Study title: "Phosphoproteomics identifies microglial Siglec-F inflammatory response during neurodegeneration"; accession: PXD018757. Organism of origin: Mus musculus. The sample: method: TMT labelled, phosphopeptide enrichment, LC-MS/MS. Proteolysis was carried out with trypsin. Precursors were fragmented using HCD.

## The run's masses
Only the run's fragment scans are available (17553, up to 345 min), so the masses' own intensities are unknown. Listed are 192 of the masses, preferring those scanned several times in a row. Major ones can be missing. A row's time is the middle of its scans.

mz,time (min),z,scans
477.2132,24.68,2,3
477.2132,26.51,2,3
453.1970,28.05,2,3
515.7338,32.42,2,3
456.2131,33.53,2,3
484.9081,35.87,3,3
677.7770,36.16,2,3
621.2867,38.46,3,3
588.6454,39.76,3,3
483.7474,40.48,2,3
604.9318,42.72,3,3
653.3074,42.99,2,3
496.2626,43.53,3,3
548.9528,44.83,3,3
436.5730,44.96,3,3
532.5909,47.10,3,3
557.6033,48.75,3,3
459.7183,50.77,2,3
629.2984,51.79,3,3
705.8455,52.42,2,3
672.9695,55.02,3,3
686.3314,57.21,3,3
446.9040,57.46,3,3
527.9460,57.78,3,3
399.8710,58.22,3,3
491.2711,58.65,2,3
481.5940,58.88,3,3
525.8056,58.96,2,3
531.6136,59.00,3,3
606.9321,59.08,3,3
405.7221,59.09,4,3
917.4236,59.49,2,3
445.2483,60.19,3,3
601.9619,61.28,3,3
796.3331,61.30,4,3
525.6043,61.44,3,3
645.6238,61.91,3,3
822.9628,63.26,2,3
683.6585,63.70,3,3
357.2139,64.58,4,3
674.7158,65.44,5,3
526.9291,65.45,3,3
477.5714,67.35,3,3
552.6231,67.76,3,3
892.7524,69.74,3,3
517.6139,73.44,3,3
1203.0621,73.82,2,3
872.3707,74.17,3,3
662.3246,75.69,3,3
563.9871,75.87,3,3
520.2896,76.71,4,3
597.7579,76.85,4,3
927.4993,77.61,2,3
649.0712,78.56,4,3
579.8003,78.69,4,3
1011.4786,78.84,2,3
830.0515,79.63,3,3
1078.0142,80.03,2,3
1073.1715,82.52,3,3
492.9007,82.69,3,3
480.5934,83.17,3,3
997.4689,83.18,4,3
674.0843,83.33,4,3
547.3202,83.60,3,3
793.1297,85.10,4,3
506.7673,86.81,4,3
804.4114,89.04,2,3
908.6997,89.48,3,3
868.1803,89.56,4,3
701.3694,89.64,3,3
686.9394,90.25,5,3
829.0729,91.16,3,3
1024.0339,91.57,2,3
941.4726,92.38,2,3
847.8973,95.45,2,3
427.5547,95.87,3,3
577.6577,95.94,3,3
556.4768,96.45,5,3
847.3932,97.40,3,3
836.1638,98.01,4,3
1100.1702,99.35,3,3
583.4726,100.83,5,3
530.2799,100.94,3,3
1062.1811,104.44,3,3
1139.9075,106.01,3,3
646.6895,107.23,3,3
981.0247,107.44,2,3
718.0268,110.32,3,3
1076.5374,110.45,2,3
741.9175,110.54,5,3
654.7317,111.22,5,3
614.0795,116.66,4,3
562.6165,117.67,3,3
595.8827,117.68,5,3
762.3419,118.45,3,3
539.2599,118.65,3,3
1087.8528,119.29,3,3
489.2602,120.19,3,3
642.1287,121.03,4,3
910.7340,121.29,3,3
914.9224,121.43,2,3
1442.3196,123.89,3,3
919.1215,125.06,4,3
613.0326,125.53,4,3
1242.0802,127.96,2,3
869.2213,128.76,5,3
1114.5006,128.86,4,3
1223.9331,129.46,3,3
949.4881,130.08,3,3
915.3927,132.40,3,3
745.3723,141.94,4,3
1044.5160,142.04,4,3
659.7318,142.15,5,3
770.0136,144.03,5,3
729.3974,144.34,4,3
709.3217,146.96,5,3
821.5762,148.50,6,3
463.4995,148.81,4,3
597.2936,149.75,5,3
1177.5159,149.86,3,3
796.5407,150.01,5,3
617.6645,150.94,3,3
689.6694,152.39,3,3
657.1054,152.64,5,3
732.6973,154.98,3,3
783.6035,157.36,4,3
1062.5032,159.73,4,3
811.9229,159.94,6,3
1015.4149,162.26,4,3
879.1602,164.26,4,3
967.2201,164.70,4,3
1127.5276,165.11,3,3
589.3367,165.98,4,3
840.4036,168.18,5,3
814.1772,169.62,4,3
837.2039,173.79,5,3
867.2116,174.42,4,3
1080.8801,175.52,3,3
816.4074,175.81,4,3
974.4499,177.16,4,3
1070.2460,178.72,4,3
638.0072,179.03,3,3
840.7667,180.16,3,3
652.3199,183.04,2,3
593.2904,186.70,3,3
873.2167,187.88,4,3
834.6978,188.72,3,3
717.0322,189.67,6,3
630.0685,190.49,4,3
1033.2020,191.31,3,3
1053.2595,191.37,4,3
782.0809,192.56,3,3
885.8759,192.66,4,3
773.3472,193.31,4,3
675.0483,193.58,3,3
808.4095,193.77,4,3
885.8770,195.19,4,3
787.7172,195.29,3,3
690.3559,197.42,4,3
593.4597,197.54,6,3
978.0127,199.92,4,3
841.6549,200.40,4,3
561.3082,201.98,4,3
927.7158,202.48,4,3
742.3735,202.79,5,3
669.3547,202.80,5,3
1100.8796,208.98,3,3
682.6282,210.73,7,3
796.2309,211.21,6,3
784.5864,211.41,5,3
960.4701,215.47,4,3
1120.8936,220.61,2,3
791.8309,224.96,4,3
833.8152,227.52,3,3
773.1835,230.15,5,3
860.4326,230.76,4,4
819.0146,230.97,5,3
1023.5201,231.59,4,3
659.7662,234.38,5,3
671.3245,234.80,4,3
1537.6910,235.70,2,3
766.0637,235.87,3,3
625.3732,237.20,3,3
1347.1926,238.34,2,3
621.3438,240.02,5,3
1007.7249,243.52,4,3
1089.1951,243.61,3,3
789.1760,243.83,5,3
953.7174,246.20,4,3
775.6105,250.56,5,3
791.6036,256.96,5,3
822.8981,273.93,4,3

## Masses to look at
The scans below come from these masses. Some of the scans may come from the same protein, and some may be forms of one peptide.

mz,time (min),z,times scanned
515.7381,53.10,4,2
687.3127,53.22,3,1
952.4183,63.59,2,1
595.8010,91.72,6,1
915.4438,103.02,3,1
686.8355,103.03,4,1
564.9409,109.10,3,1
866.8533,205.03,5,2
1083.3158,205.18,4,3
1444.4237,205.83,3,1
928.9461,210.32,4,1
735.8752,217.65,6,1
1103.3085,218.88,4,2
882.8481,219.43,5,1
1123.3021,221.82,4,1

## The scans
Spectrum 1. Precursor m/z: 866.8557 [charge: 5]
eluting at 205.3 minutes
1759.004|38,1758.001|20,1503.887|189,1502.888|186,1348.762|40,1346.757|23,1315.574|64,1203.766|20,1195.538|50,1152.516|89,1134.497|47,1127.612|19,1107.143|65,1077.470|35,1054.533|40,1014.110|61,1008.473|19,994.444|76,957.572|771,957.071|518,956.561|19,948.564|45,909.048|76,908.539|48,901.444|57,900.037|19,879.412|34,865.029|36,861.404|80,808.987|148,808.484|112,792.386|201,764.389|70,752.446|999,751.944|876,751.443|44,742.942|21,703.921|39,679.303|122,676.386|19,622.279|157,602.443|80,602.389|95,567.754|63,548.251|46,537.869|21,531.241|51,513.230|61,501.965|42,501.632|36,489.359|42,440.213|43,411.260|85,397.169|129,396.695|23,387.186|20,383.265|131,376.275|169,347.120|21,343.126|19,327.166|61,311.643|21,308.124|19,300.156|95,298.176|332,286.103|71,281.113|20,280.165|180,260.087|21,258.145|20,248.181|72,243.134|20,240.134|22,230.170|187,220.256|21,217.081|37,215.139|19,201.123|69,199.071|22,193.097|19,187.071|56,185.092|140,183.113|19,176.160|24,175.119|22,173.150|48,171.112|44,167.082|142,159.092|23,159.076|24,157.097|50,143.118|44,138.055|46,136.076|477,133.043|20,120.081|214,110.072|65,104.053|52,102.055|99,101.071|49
Ion assignments:
- 101.071: imm. Q
- 102.055: imm. E
- 136.076: imm. Y
- 230.170: whole tag
- 240.134: int(GLS-H2O)
- 258.145: int(GLS)
- 260.087: int(SDG)
- 280.165: int(IPS-H2O)
- 298.176: int(IPS)
- 300.156: int(LGE)
- 308.124: int(GYS)
- 347.120: int(SSDG)
- 376.275: y1
- 387.186: int(SLGE)
- 397.169: b1
- 411.260: int(IPSL)
- 489.359: y2
- 501.632: y9 3+
- 501.965: y9 3+ isotope
- 537.869: y5 2+
- 602.389: y6 2+
- 602.443: y3
- 622.279: b3
- 679.303: b4
- 742.942: y9-H2O 2+
- 751.944: y9 2+
- 752.446: y9 2+ isotope
- 764.389: a5
- 792.386: b5
- 808.484: y10 2+
- 808.987: y10 2+ isotope
- 861.404: b6-H2O
- 865.029: y11 2+
- 879.412: b6
- 900.037: y12-NH3 2+
- 901.444: int(PSDEK(+229.16)D)
- 908.539: y12 2+
- 909.048: y12 2+ isotope
- 948.564: y13-NH3 2+
- 957.071: y13 2+
- 957.572: y13 2+ isotope
- 994.444: b7
- 1054.533: b9-H3PO4
- 1134.497: b9-H2O
- 1152.516: b9
- 1203.766: y6
- 1315.574: b10
- 1502.888: y9
- 1503.887: y9 isotope
Best candidate: (+229.16)-S(+79.97)PQGLSDTGYSSDGISGSLGEIPSLIPSDEK(+229.16)DLLK(+229.16) (prob. 99%)
Protein: Protein piccolo (Pclo, Q9QYX7)

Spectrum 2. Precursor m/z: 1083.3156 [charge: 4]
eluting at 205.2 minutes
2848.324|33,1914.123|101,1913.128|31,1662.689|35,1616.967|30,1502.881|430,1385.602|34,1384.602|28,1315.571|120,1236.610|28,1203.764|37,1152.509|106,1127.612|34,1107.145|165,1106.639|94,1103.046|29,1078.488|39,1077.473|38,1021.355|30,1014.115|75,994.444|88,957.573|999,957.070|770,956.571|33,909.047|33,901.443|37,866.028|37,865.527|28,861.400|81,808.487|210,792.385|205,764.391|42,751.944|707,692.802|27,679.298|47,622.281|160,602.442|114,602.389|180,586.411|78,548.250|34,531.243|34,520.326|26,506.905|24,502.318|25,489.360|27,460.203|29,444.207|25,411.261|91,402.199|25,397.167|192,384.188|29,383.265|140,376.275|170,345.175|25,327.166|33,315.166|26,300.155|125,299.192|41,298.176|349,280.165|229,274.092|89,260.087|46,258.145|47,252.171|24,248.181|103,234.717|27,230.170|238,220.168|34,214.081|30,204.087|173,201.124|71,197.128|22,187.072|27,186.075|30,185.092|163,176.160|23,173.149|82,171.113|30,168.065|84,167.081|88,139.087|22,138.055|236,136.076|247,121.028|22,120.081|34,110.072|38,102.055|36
Same neutral mass as scan 1, at another charge and at about the same time. The peaks in common include that scan's y2, y3, y6, y6 2+, y9, y9 2+, y10 2+ and y13 2+.
Ion assignments:
- 102.055: imm. E
- 136.076: imm. Y
- 167.081: int(PS-H2O)
- 171.113: int(GL)
- 185.092: int(PS)
- 187.072: int(GE)
- 201.124: int(LS)
- 230.170: whole tag
- 258.145: int(GLS)
- 260.087: int(SDG)
- 280.165: int(IPS-H2O)
- 298.176: int(IPS)
- 300.155: int(LGE)
- 315.166: int(GISG)
- 345.175: int(ISGS)
- 376.275: y1
- 397.167: b1
- 411.261: int(IPSL)
- 489.360: y2
- 602.389: y6 2+
- 602.442: y3
- 622.281: b3
- 679.298: b4
- 751.944: y9 2+
- 764.391: a5
- 792.385: b5
- 808.487: y10 2+
- 861.400: b6-H2O
- 901.443: int(PSDEK(+229.16)D)
- 957.070: y13 2+
- 957.573: y13 2+ isotope
- 994.444: b7
- 1077.473: b8-H2O
- 1106.639: y16 2+
- 1107.145: y16 2+ isotope
- 1152.509: b9
- 1203.764: y6
- 1315.571: b10
- 1384.602: b11-H2O
- 1385.602: b11-H2O isotope
- 1502.881: y9
- 1913.128: y13
Best candidate: (+229.16)-S(+79.97)PQGLSDTGYSSDGISGSLGEIPSLIPSDEK(+229.16)DLLK(+229.16) (prob. 90%)
Protein: Protein piccolo (Pclo, Q9QYX7)

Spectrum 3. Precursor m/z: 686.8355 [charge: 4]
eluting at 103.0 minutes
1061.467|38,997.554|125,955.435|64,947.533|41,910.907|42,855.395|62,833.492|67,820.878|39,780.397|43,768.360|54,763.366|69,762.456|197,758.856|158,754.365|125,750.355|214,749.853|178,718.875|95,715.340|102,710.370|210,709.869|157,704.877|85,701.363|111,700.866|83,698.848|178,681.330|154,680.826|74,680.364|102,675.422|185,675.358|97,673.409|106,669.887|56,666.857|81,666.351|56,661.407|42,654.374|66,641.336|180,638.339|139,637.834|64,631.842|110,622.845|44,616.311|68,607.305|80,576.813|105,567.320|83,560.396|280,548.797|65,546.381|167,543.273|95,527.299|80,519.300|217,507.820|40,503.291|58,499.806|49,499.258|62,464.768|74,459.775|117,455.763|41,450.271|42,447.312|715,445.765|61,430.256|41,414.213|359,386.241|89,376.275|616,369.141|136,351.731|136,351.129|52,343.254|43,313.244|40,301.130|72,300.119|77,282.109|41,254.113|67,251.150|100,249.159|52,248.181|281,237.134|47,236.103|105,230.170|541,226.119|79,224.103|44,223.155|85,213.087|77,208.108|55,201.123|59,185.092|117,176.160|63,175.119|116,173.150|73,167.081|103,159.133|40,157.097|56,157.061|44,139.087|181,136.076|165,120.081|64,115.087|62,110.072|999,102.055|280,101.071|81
Ion assignments:
- 101.071: imm. Q
- 102.055: imm. E
- 120.081: imm. F
- 230.170: whole tag
- 282.109: int(PSD-H2O)
- 300.119: int(PSD)
- 351.731: b2 2+
- 376.275: y1
- 386.241: b3-H3PO4 2+
- 430.256: y6 2+
- 447.312: y2
- 459.775: b4-H3PO4 2+
- 464.768: y7-H3PO4 2+
- 503.291: b5-H3PO4 2+
- 543.273: b5-H2O 2+
- 560.396: y3
- 567.320: b6-H3PO4 2+
- 607.305: b6-H2O 2+
- 616.311: b6 2+
- 631.842: b7-H3PO4 2+
- 675.358: b8-H3PO4 2+
- 675.422: y4
- 680.826: b7 2+
- 715.340: b8-H2O 2+
- 718.875: b9-H3PO4 2+
- 758.856: b9-H2O 2+
- 762.456: y5
Best candidate: (+229.16)-K(+229.16)DS(+79.97)FSQESSPSS(+79.97)PSDLAK(+229.16) (prob. 60%) or (+229.16)-K(+229.16)DS(+79.97)FSQESS(+79.97)PSSPSDLAK(+229.16) (prob. 25%) or (+229.16)-K(+229.16)DS(+79.97)FSQES(+79.97)SPSSPSDLAK(+229.16) (prob. 5%)
These differ only in where the modification sits.
Protein: Protein piccolo (Pclo, Q9QYX7)

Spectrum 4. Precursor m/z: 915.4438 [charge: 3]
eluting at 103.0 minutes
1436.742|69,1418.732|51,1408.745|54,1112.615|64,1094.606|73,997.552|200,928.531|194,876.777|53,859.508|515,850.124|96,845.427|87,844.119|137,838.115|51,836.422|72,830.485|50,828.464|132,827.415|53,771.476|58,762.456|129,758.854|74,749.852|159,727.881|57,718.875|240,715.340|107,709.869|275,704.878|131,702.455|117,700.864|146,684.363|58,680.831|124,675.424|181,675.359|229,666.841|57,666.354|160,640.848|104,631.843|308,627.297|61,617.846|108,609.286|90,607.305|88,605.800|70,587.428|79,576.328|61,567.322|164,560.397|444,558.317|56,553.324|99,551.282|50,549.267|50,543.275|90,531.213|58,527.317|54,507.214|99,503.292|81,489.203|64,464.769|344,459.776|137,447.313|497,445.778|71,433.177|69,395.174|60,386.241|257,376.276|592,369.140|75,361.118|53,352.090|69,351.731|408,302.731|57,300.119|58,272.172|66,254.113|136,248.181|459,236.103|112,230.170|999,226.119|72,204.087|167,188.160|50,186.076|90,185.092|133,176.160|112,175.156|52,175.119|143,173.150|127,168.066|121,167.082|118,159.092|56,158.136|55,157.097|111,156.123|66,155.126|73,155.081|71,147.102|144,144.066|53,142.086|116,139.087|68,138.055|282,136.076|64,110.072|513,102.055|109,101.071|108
Ion assignments:
- 101.071: imm. Q
- 102.055: imm. E
- 157.097: int(SP-CO)
- 167.082: int(SP-H2O)
- 185.092: int(SP)
- 230.170: whole tag
- 300.119: int(PSD)
- 351.731: b2 2+
- 352.090: int(PSS(+79.97))
- 376.276: y1
- 386.241: b3-H3PO4 2+
- 447.313: y2
- 459.776: b4-H3PO4 2+
- 464.769: y7-H3PO4 2+
- 503.292: b5-H3PO4 2+
- 543.275: b5-H2O 2+
- 560.397: y3
- 567.322: b6-H3PO4 2+
- 587.428: b1
- 605.800: y9 2+
- 607.305: b6-H2O 2+
- 631.843: b7-H3PO4 2+
- 675.359: b8-H3PO4 2+
- 675.424: y4
- 680.831: b7 2+
- 702.455: b2
- 715.340: b8-H2O 2+
- 718.875: b9-H3PO4 2+
- 758.854: b9-H2O 2+
- 762.456: y5
- 771.476: b3-H3PO4
- 859.508: y6
- 928.531: y7-H3PO4
- 1112.615: y9-H3PO4
- 1436.742: b9-H3PO4
Best candidate: (+229.16)-K(+229.16)DS(+79.97)FSQESSPSS(+79.97)PSDLAK(+229.16) (prob. 98%)
Protein: Protein piccolo (Pclo, Q9QYX7)

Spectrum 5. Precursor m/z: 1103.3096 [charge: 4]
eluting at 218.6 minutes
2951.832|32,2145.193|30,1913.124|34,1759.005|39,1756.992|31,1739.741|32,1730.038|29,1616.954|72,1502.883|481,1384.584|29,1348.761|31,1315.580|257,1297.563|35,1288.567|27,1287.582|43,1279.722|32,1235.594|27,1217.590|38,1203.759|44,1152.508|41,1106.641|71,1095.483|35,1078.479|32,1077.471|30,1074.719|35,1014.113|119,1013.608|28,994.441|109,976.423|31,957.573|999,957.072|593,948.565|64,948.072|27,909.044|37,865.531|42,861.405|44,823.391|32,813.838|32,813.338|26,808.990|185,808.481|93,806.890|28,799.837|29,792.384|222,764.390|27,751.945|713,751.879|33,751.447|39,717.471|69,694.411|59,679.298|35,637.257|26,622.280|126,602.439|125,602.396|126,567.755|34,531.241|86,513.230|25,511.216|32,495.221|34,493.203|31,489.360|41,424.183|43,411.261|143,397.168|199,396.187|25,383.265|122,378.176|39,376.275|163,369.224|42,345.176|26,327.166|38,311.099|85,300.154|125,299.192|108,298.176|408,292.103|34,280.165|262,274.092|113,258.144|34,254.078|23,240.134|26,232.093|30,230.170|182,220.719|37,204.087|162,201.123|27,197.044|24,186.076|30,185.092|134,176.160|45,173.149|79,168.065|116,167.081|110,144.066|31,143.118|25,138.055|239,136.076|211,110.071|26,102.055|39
Ion assignments:
- 102.055: imm. E
- 136.076: imm. Y
- 167.081: int(PS-H2O)
- 185.092: int(PS)
- 201.123: int(LS)
- 230.170: whole tag
- 232.093: int(SGS)
- 240.134: int(GLS-H2O)
- 258.144: int(GLS)
- 280.165: int(IPS-H2O)
- 298.176: int(IPS)
- 300.154: int(LGE)
- 345.176: int(ISGS)
- 376.275: y1
- 397.168: b1
- 411.261: int(IPSL)
- 489.360: y2
- 602.396: y6 2+
- 602.439: y3
- 622.280: b3
- 679.298: b4
- 694.411: b5-H3PO4
- 717.471: y4
- 751.945: y9 2+
- 764.390: a5
- 792.384: b5
- 808.481: y10 2+
- 861.405: b6-H2O
- 948.072: y13-H2O 2+
- 948.565: y13-NH3 2+
- 957.072: y13 2+
- 957.573: y13 2+ isotope
- 976.423: b7-H2O
- 994.441: b7
- 1013.608: y14 2+
- 1074.719: y5
- 1077.471: b8-H2O
- 1078.479: b8-NH3
- 1095.483: b8
- 1106.641: y16 2+
- 1152.508: b9
- 1203.759: y6
- 1217.590: b10-H3PO4
- 1287.582: a10
- 1297.563: b10-H2O
- 1315.580: b10
- 1384.584: b11-H3PO4
- 1502.883: y9
- 1913.124: y13
Best candidate: (+229.16)-S(+79.97)PQGLSDTGYS(+79.97)SDGISGSLGEIPSLIPSDEK(+229.16)DLLK(+229.16) (prob. 30%) or (+229.16)-S(+79.97)PQGLSDTGYSS(+79.97)DGISGSLGEIPSLIPSDEK(+229.16)DLLK(+229.16) (prob. 25%) or (+229.16)-S(+79.97)PQGLSDTGYSSDGIS(+79.97)GSLGEIPSLIPSDEK(+229.16)DLLK(+229.16) (prob. 20%) or (+229.16)-S(+79.97)PQGLSDTGYSSDGISGS(+79.97)LGEIPSLIPSDEK(+229.16)DLLK(+229.16) (prob. 15%)
These differ only in where the modification sits.
Protein: Protein piccolo (Pclo, Q9QYX7)

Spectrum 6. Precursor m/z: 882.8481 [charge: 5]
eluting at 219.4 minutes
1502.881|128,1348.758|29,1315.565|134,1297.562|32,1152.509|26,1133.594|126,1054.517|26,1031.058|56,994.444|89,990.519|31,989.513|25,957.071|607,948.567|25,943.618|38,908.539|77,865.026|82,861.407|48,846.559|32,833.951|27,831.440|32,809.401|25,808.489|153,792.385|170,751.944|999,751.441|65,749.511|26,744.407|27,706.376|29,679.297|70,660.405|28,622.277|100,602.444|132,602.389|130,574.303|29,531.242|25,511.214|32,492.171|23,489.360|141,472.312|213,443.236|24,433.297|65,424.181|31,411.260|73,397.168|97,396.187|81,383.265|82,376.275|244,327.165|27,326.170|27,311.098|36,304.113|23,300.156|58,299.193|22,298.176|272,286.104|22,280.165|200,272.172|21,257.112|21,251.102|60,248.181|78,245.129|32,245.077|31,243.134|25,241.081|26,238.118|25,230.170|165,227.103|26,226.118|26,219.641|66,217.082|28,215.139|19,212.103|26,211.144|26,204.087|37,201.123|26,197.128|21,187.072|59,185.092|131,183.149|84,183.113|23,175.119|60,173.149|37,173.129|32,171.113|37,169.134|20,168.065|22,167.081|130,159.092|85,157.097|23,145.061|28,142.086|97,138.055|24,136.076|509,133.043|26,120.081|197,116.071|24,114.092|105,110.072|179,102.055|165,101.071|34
Ion assignments:
- 101.071: imm. Q
- 102.055: imm. E
- 136.076: imm. Y
- 145.061: int(SG)
- 157.097: int(PS-CO)
- 167.081: int(PS-H2O)
- 171.113: int(GL)
- 173.129: int(LS-CO)
- 183.113: int(LS-H2O)
- 183.149: int(IP-CO)
- 185.092: int(PS)
- 187.072: int(GE)
- 201.123: int(LS)
- 211.144: int(IP)
- 215.139: int(EI-CO)
- 217.082: int(DT)
- 226.118: int(PQ)
- 230.170: whole tag
- 243.134: int(EI)
- 245.077: int(DE)
- 251.102: int(YS)
- 280.165: int(IPS-H2O)
- 286.104: int(SDT-H2O)
- 298.176: int(IPS)
- 300.156: int(LGE)
- 304.113: int(SDT)
- 376.275: y1
- 397.168: b1
- 411.260: int(IPSL)
- 489.360: y2
- 602.389: y6 2+
- 602.444: y3
- 622.277: b3
- 679.297: b4
- 751.944: y9 2+
- 792.385: b5
- 808.489: y10 2+
- 861.407: b6-H2O
- 865.026: y11 2+
- 908.539: y12 2+
- 948.567: y13-NH3 2+
- 957.071: y13 2+
- 994.444: b7
- 1152.509: b9
- 1297.562: b10-H2O
- 1315.565: b10
- 1502.881: y9
Best candidate: (+229.16)-S(+79.97)PQGLSDTGYSS(+79.97)DGISGSLGEIPSLIPSDEK(+229.16)DLLK(+229.16) (prob. 20%) or (+229.16)-S(+79.97)PQGLSDTGYSSDGIS(+79.97)GSLGEIPSLIPSDEK(+229.16)DLLK(+229.16) (prob. 20%) or (+229.16)-S(+79.97)PQGLSDTGYSSDGISGS(+79.97)LGEIPSLIPSDEK(+229.16)DLLK(+229.16) (prob. 15%) or (+229.16)-S(+79.97)PQGLSDTGYS(+79.97)SDGISGSLGEIPSLIPSDEK(+229.16)DLLK(+229.16) (prob. 15%)
These differ only in where the modification sits.
Protein: Protein piccolo (Pclo, Q9QYX7), if the peptide is right

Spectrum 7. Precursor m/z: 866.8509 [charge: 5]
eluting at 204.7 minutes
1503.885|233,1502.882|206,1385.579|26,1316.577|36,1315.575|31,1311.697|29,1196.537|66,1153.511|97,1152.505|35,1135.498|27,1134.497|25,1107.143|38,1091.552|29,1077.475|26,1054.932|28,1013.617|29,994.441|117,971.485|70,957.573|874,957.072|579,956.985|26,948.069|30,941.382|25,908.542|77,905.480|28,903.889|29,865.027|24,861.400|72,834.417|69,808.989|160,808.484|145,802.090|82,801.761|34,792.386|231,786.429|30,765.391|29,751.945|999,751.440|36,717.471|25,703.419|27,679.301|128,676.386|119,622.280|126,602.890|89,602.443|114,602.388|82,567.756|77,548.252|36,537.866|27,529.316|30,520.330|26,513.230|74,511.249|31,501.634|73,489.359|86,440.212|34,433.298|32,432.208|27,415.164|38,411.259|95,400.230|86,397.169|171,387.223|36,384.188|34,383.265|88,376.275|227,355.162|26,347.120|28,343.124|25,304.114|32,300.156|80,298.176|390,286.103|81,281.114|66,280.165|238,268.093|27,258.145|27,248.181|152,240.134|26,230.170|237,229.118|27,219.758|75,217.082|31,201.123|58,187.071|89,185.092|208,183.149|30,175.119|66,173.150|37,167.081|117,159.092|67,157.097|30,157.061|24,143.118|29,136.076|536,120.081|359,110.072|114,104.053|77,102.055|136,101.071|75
Same neutral mass as scan 2, at another charge and at about the same time. Recurring here: that scan's y1, y2, y3, y6 2+, y9, y9 2+, y10 2+ and y13 2+.
Ion assignments:
- 101.071: imm. Q
- 102.055: imm. E
- 136.076: imm. Y
- 157.097: int(PS-CO)
- 167.081: int(PS-H2O)
- 185.092: int(PS)
- 187.071: int(GE)
- 201.123: int(LS)
- 217.082: int(DT)
- 229.118: int(DL)
- 230.170: whole tag
- 240.134: int(GLS-H2O)
- 258.145: int(GLS)
- 280.165: int(IPS-H2O)
- 286.103: int(SDT-H2O)
- 298.176: int(IPS)
- 300.156: int(LGE)
- 304.114: int(SDT)
- 347.120: int(SSDG)
- 376.275: y1
- 397.169: b1
- 411.259: int(IPSL)
- 489.359: y2
- 501.634: y9 3+
- 537.866: y5 2+
- 602.388: y6 2+
- 602.443: y3
- 602.890: y6 2+ isotope
- 622.280: b3
- 679.301: b4
- 703.419: y8 2+
- 717.471: y4
- 751.945: y9 2+
- 792.386: b5
- 808.484: y10 2+
- 808.989: y10 2+ isotope
- 861.400: b6-H2O
- 865.027: y11 2+
- 908.542: y12 2+
- 948.069: y13-H2O 2+
- 957.072: y13 2+
- 957.573: y13 2+ isotope
- 994.441: b7
- 1013.617: y14 2+
- 1077.475: b8-H2O
- 1134.497: b9-H2O
- 1135.498: b9-H2O isotope
- 1152.505: b9
- 1315.575: b10
- 1316.577: b10 isotope
- 1385.579: b11-NH3
- 1502.882: y9
- 1503.885: y9 isotope
Best candidate: (+229.16)-S(+79.97)PQGLSDTGYSSDGISGSLGEIPSLIPSDEK(+229.16)DLLK(+229.16) (prob. 99%)
Protein: Protein piccolo (Pclo, Q9QYX7)

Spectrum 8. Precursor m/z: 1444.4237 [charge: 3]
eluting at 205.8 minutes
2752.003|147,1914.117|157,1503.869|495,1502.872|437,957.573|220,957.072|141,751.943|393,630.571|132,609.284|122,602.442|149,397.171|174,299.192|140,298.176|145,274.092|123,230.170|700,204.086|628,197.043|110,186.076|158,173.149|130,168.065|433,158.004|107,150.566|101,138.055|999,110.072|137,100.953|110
Ion assignments:
- 230.170: whole tag
- 397.171: b1
- 602.442: y3
- 751.943: y9 2+
- 957.072: y13 2+
- 957.573: y13 2+ isotope
- 1502.872: y9
- 1503.869: y9 isotope
Best candidate: (+229.16)-S(+79.97)PQGLSDTGYSSDGISGSLGEIPSLIPSDEK(+229.16)DLLK(+229.16) isolated at M+1 (prob. 60%)
Protein: Protein piccolo (Pclo, Q9QYX7), if the peptide is right

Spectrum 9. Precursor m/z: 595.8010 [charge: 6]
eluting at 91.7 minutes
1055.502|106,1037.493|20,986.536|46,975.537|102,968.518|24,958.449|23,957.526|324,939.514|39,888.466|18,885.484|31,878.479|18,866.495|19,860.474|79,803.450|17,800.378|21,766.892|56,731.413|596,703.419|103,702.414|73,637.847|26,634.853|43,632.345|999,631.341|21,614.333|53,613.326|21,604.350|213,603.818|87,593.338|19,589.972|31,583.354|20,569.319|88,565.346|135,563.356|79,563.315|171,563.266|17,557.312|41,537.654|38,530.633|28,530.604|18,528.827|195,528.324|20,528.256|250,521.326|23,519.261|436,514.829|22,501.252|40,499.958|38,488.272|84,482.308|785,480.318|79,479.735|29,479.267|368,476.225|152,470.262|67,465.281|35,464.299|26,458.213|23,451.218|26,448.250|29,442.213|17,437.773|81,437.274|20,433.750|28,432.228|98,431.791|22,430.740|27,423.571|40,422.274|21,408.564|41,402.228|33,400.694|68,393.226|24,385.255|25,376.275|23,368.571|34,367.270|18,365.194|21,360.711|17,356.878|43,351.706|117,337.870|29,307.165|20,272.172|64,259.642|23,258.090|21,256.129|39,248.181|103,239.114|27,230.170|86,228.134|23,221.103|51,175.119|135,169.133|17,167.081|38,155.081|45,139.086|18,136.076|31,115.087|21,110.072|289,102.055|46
Ion assignments: no ion series assigned
Best candidate: not identified

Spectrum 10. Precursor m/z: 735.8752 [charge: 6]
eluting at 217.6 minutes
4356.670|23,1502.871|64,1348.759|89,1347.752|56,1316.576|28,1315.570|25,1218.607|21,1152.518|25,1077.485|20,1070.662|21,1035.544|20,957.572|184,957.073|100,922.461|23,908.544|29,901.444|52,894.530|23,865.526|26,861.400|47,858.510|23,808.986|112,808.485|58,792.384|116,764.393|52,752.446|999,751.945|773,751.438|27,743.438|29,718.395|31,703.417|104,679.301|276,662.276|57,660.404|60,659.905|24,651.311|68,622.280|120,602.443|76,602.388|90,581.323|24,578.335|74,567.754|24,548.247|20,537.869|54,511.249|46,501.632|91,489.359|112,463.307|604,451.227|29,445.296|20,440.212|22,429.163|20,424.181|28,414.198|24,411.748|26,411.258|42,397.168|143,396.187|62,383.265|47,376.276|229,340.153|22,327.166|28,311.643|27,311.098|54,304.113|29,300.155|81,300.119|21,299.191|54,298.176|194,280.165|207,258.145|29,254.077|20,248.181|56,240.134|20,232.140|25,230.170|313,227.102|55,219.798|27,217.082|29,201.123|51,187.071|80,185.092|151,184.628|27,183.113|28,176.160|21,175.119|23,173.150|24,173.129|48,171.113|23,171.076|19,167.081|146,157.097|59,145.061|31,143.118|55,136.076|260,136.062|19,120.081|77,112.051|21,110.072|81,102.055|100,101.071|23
Ion assignments:
- 101.071: imm. Q
- 102.055: imm. E
- 136.076: imm. Y
- 230.170: whole tag
- 240.134: int(GLS-H2O)
- 258.145: int(GLS)
- 280.165: int(IPS-H2O)
- 298.176: int(IPS)
- 300.119: int(PSD)
- 300.155: int(LGE)
- 304.113: int(SDT)
- 376.276: y1
- 397.168: b1
- 411.258: int(IPSL)
- 429.163: int(PSDE)
- 489.359: y2
- 501.632: y9 3+
- 537.869: y5 2+
- 581.323: b4-H3PO4
- 602.388: y6 2+
- 602.443: y3
- 622.280: b3
- 651.311: a4
- 659.905: y7 2+
- 662.276: b4-NH3
- 679.301: b4
- 703.417: y8 2+
- 743.438: y9-NH3 2+
- 751.945: y9 2+
- 752.446: y9 2+ isotope
- 764.393: a5
- 792.384: b5
- 808.485: y10 2+
- 808.986: y10 2+ isotope
- 861.400: b6-H2O
- 901.444: int(PSDEK(+229.16)D)
- 908.544: y12 2+
- 957.073: y13 2+
- 957.572: y13 2+ isotope
- 1077.485: b8-H2O
- 1152.518: b9
- 1315.570: b10
- 1316.576: b10 isotope
- 1502.871: y9
Best candidate: (+229.16)-S(+79.97)PQGLSDTGYSS(+79.97)DGISGSLGEIPSLIPSDEK(+229.16)DLLK(+229.16) (prob. 25%) or (+229.16)-S(+79.97)PQGLSDTGYS(+79.97)SDGISGSLGEIPSLIPSDEK(+229.16)DLLK(+229.16) (prob. 25%) or (+229.16)-S(+79.97)PQGLSDTGYSSDGIS(+79.97)GSLGEIPSLIPSDEK(+229.16)DLLK(+229.16) (prob. 20%) or (+229.16)-S(+79.97)PQGLSDTGYSSDGISGS(+79.97)LGEIPSLIPSDEK(+229.16)DLLK(+229.16) (prob. 20%)
These differ only in where the modification sits.
Protein: Protein piccolo (Pclo, Q9QYX7)

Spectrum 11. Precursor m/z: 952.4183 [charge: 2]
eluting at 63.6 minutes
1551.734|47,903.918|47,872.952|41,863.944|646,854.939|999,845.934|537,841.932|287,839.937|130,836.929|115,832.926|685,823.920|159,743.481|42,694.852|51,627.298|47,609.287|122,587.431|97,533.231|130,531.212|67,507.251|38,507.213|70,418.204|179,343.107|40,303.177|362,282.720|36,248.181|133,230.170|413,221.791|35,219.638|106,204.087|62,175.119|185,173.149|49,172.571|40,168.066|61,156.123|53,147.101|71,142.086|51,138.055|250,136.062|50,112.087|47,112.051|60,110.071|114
Ion assignments:
- 112.087: imm. R-NH3
- 175.119: y1
- 230.170: whole tag
- 303.177: y3
- 418.204: y4
- 533.231: y5
- 587.431: b1
- 743.481: b3-H3PO4
Best candidate: (+229.16)-K(+229.16)S(+79.97)STS(+79.97)FDDDAGR (prob. 30%) or (+229.16)-K(+229.16)SS(+79.97)TS(+79.97)FDDDAGR (prob. 30%) or (+229.16)-K(+229.16)S(+79.97)ST(+79.97)SFDDDAGR (prob. 10%) or (+229.16)-K(+229.16)SS(+79.97)T(+79.97)SFDDDAGR (prob. 10%)
These differ only in where the modification sits.
Protein: Protein piccolo (Pclo, Q9QYX7), if the peptide is right

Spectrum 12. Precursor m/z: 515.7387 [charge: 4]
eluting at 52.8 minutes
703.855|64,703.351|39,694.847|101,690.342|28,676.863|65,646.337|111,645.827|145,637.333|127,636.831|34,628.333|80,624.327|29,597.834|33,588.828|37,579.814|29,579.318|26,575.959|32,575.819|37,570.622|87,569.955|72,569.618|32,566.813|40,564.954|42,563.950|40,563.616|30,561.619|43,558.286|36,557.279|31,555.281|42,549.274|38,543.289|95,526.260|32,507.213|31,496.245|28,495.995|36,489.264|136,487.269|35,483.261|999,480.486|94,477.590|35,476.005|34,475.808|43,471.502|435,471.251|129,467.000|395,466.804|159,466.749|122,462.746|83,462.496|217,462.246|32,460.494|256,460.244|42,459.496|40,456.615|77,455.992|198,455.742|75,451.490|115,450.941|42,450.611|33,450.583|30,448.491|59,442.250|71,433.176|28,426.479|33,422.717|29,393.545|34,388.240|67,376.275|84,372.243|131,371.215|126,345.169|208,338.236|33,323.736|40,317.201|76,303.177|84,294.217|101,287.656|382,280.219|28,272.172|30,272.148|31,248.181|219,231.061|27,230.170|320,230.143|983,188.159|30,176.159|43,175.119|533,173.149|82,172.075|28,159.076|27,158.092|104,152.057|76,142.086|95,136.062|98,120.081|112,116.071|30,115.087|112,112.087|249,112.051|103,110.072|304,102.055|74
Ion assignments:
- 112.087: imm. R-NH3
- 120.081: imm. F
- 158.092: y1-NH3
- 175.119: y1
- 230.143: y4 2+
- 230.170: whole tag
- 287.656: y5 2+
- 294.217: b1 2+
- 345.169: y6 2+
- 371.215: y3-NH3
- 372.243: b3-H3PO4 2+
- 388.240: y3
- 442.250: y4-NH3
- 462.746: b4-H3PO4 2+
- 557.279: y5-NH3
Best candidate: (+229.16)-K(+229.16)SS(+79.97)T(+79.97)SFDDDAGRR (prob. 25%) or (+229.16)-K(+229.16)SS(+79.97)TS(+79.97)FDDDAGRR (prob. 25%) or (+229.16)-K(+229.16)S(+79.97)ST(+79.97)SFDDDAGRR (prob. 15%) or (+229.16)-K(+229.16)S(+79.97)STS(+79.97)FDDDAGRR (prob. 15%)
These differ only in where the modification sits.
Protein: Protein piccolo (Pclo, Q9QYX7)

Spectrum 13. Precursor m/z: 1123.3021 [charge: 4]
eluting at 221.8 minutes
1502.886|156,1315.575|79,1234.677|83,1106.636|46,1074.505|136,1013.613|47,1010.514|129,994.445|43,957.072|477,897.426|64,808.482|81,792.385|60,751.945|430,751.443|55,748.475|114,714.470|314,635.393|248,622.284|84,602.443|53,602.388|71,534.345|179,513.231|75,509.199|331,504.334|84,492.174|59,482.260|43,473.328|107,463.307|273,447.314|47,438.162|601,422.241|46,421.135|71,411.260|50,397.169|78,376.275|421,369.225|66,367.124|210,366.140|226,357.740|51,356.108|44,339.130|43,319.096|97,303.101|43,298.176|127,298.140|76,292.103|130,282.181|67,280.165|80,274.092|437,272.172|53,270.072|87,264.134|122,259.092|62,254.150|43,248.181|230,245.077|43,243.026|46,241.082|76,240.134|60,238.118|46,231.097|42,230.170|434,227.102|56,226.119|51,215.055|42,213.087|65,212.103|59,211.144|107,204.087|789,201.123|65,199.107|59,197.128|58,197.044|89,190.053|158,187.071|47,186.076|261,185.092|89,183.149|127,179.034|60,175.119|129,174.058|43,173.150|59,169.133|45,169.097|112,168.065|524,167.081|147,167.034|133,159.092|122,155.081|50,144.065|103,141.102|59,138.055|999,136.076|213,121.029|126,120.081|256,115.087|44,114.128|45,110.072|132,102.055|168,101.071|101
Ion assignments:
- 101.071: imm. Q
- 102.055: imm. E
- 136.076: imm. Y
- 230.170: whole tag
- 376.275: y1
- 397.169: b1
- 602.388: y6 2+
- 602.443: y3
- 622.284: b3
- 751.945: y9 2+
- 792.385: b5
- 808.482: y10 2+
- 957.072: y13 2+
- 994.445: b7
- 1013.613: y14 2+
- 1106.636: y16 2+
- 1315.575: b10
- 1502.886: y9
Best candidate: (+229.16)-S(+79.97)PQGLSDTGYSS(+79.97)DGIS(+79.97)GSLGEIPSLIPSDEK(+229.16)DLLK(+229.16) (prob. 10%) or (+229.16)-S(+79.97)PQGLSDTGYS(+79.97)S(+79.97)DGISGSLGEIPSLIPSDEK(+229.16)DLLK(+229.16) (prob. 10%) or (+229.16)-S(+79.97)PQGLSDTGYS(+79.97)SDGIS(+79.97)GSLGEIPSLIPSDEK(+229.16)DLLK(+229.16) (prob. 10%) or (+229.16)-S(+79.97)PQGLSDTGYSS(+79.97)DGISGS(+79.97)LGEIPSLIPSDEK(+229.16)DLLK(+229.16) (prob. 10%)
These differ only in where the modification sits.
Protein: Protein piccolo (Pclo, Q9QYX7), if the peptide is right

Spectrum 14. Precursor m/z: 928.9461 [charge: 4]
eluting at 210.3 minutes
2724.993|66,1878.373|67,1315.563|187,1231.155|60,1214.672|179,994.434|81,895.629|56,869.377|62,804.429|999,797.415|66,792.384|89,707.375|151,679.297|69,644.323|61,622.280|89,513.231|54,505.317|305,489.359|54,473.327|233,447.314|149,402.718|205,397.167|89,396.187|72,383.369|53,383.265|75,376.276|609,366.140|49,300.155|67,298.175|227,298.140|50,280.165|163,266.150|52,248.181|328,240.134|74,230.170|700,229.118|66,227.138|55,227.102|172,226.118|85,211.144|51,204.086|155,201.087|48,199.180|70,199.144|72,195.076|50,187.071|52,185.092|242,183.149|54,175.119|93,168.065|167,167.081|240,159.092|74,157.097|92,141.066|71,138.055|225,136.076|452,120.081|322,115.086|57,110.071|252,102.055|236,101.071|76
Ion assignments:
- 101.071: imm. Q
- 102.055: imm. E
- 136.076: imm. Y
- 230.170: whole tag
- 280.165: int(IPS-H2O)
- 298.175: int(IPS)
- 300.155: int(LGE)
- 376.276: y1
- 397.167: b1
- 402.718: y5 2+
- 505.317: y2
- 622.280: b3
- 679.297: b4
- 707.375: y4
- 792.384: b5
- 804.429: y5
- 994.434: b7
- 1214.672: y9
- 1315.563: b10
Best candidate: (+229.16)-S(+79.97)PQGLSDTGYSS(+79.97)DGISGSLGEIPSLIPSDEK(+229.16) isolated at M+1 (prob. 20%) or (+229.16)-S(+79.97)PQGLSDTGYSSDGIS(+79.97)GSLGEIPSLIPSDEK(+229.16) isolated at M+1 (prob. 20%) or (+229.16)-S(+79.97)PQGLSDTGYSSDGISGS(+79.97)LGEIPSLIPSDEK(+229.16) isolated at M+1 (prob. 20%) or (+229.16)-S(+79.97)PQGLSDTGYS(+79.97)SDGISGSLGEIPSLIPSDEK(+229.16) isolated at M+1 (prob. 15%)
These differ only in where the modification sits.
Protein: Protein piccolo (Pclo, Q9QYX7), if the peptide is right

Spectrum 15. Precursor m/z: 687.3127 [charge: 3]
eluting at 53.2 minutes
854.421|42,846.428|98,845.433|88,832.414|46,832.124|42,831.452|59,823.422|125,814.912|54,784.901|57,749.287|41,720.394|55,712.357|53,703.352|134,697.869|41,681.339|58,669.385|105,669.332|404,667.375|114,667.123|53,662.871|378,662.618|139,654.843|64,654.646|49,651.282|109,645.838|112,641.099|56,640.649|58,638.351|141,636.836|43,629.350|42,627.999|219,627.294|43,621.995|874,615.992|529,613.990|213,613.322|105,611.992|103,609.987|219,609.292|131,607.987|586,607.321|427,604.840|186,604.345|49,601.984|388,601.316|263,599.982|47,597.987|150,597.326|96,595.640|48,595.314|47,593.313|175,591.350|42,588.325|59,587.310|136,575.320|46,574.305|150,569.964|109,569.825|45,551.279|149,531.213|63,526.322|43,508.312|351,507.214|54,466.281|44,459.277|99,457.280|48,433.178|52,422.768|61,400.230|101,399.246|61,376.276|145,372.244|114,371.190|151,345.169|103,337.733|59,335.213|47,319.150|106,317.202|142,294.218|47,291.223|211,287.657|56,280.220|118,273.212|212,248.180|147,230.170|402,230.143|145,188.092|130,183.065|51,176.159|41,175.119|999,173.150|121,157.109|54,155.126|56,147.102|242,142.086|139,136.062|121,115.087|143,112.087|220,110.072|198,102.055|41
Ion assignments:
- 112.087: imm. R-NH3
- 157.109: y1-H2O
- 175.119: y1
- 230.143: y4 2+
- 230.170: whole tag
- 287.657: y5 2+
- 294.218: b1 2+
- 337.733: b2 2+
- 345.169: y6 2+
- 372.244: b3-H3PO4 2+
- 422.768: b4-H3PO4 2+
- 459.277: y4
- 574.305: y5
Best candidate: (+229.16)-K(+229.16)SS(+79.97)TS(+79.97)FDDDAGRR (prob. 50%) or (+229.16)-K(+229.16)S(+79.97)STS(+79.97)FDDDAGRR (prob. 15%) or (+229.16)-K(+229.16)SS(+79.97)T(+79.97)SFDDDAGRR (prob. 10%) or (+229.16)-K(+229.16)SST(+79.97)S(+79.97)FDDDAGRR (prob. 10%)
These differ only in where the modification sits.
Protein: Protein piccolo (Pclo, Q9QYX7)

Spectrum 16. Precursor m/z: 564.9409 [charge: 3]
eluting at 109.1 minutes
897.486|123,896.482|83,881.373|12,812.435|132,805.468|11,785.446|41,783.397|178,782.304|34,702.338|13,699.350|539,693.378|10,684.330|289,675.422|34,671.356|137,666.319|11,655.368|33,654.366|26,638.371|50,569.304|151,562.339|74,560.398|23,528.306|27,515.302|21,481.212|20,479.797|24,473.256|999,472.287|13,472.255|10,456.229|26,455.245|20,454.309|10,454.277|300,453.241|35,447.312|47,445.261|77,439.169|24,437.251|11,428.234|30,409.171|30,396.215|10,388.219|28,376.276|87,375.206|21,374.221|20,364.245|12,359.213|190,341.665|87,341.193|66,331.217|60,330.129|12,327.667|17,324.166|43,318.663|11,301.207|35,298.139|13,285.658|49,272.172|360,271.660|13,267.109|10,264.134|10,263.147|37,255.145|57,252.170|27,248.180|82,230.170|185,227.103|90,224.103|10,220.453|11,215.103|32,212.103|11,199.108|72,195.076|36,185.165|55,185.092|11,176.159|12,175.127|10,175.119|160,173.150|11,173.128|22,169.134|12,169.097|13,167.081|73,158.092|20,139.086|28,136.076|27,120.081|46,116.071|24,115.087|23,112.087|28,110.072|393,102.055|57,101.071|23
Ion assignments:
- 102.055: imm. E
- 112.087: imm. R-NH3
- 158.092: y1-NH3
- 175.119: y1
- 199.108: int(PE-CO)
- 212.103: int(NP)
- 215.103: int(VD)
- 227.103: int(PE)
- 230.170: whole tag
- 255.145: y2-NH3
- 272.172: y2
- 330.129: int(VDD)
- 331.217: a1
- 341.193: y3-H3PO4
- 359.213: b1
- 439.169: y3
- 445.261: a2
- 454.277: y4-H3PO4
- 455.245: b2-H2O
- 456.229: b2-NH3
- 473.256: b2
- 569.304: y5-H3PO4
- 671.356: a4
- 684.330: y6-H3PO4
- 699.350: b4
- 782.304: y6
- 783.397: y7-H3PO4
- 812.435: b5
- 881.373: y7
- 896.482: y8-H3PO4
Best candidate: (+229.16)-ENPELVDDLS(+79.97)PR (prob. 99%)
Protein: Protein piccolo (Pclo, Q9QYX7)

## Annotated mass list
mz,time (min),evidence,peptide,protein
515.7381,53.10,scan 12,(+229.16)-K(+229.16)SS(+79.97)T(+79.97)SFDDDAGRR (site uncertain),Pclo
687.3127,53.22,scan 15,(+229.16)-K(+229.16)SS(+79.97)TS(+79.97)FDDDAGRR (site uncertain),Pclo
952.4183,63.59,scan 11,(+229.16)-K(+229.16)S(+79.97)STS(+79.97)FDDDAGR (only a guess),"Pclo, if the peptide is right"
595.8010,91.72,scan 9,unlabelled,-
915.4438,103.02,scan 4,(+229.16)-K(+229.16)DS(+79.97)FSQESSPSS(+79.97)PSDLAK(+229.16),Pclo
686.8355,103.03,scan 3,(+229.16)-K(+229.16)DS(+79.97)FSQESSPSS(+79.97)PSDLAK(+229.16) (site uncertain),Pclo
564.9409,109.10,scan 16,(+229.16)-ENPELVDDLS(+79.97)PR,Pclo
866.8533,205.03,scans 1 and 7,(+229.16)-S(+79.97)PQGLSDTGYSSDGISGSLGEIPSLIPSDEK(+229.16)DLLK(+229.16),Pclo
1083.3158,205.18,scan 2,(+229.16)-S(+79.97)PQGLSDTGYSSDGISGSLGEIPSLIPSDEK(+229.16)DLLK(+229.16),Pclo
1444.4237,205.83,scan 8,(+229.16)-S(+79.97)PQGLSDTGYSSDGISGSLGEIPSLIPSDEK(+229.16)DLLK(+229.16) isolated at M+1 (uncertain),"Pclo, if the peptide is right"
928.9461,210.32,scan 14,(+229.16)-S(+79.97)PQGLSDTGYSS(+79.97)DGISGSLGEIPSLIPSDEK(+229.16) isolated at M+1 (only a guess),"Pclo, if the peptide is right"
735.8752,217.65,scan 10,(+229.16)-S(+79.97)PQGLSDTGYSS(+79.97)DGISGSLGEIPSLIPSDEK(+229.16)DLLK(+229.16) (site uncertain),Pclo
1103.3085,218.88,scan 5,(+229.16)-S(+79.97)PQGLSDTGYS(+79.97)SDGISGSLGEIPSLIPSDEK(+229.16)DLLK(+229.16) (site uncertain),Pclo
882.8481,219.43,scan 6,(+229.16)-S(+79.97)PQGLSDTGYSS(+79.97)DGISGSLGEIPSLIPSDEK(+229.16)DLLK(+229.16) (only a guess),"Pclo, if the peptide is right"
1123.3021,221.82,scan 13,(+229.16)-S(+79.97)PQGLSDTGYSS(+79.97)DGIS(+79.97)GSLGEIPSLIPSDEK(+229.16)DLLK(+229.16) (only a guess),"Pclo, if the peptide is right"

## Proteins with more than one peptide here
- Scans 1, 2, 3, 4, 5, 7, 10, 12, 15 and 16: 4 peptides of Protein piccolo (Pclo, Q9QYX7). These scans cover residues 1292-1326, 1330-1347, 1430-1441 and 1549-1561 of its 5068 residues. Scans 6, 8, 11, 13 and 14 may belong here too.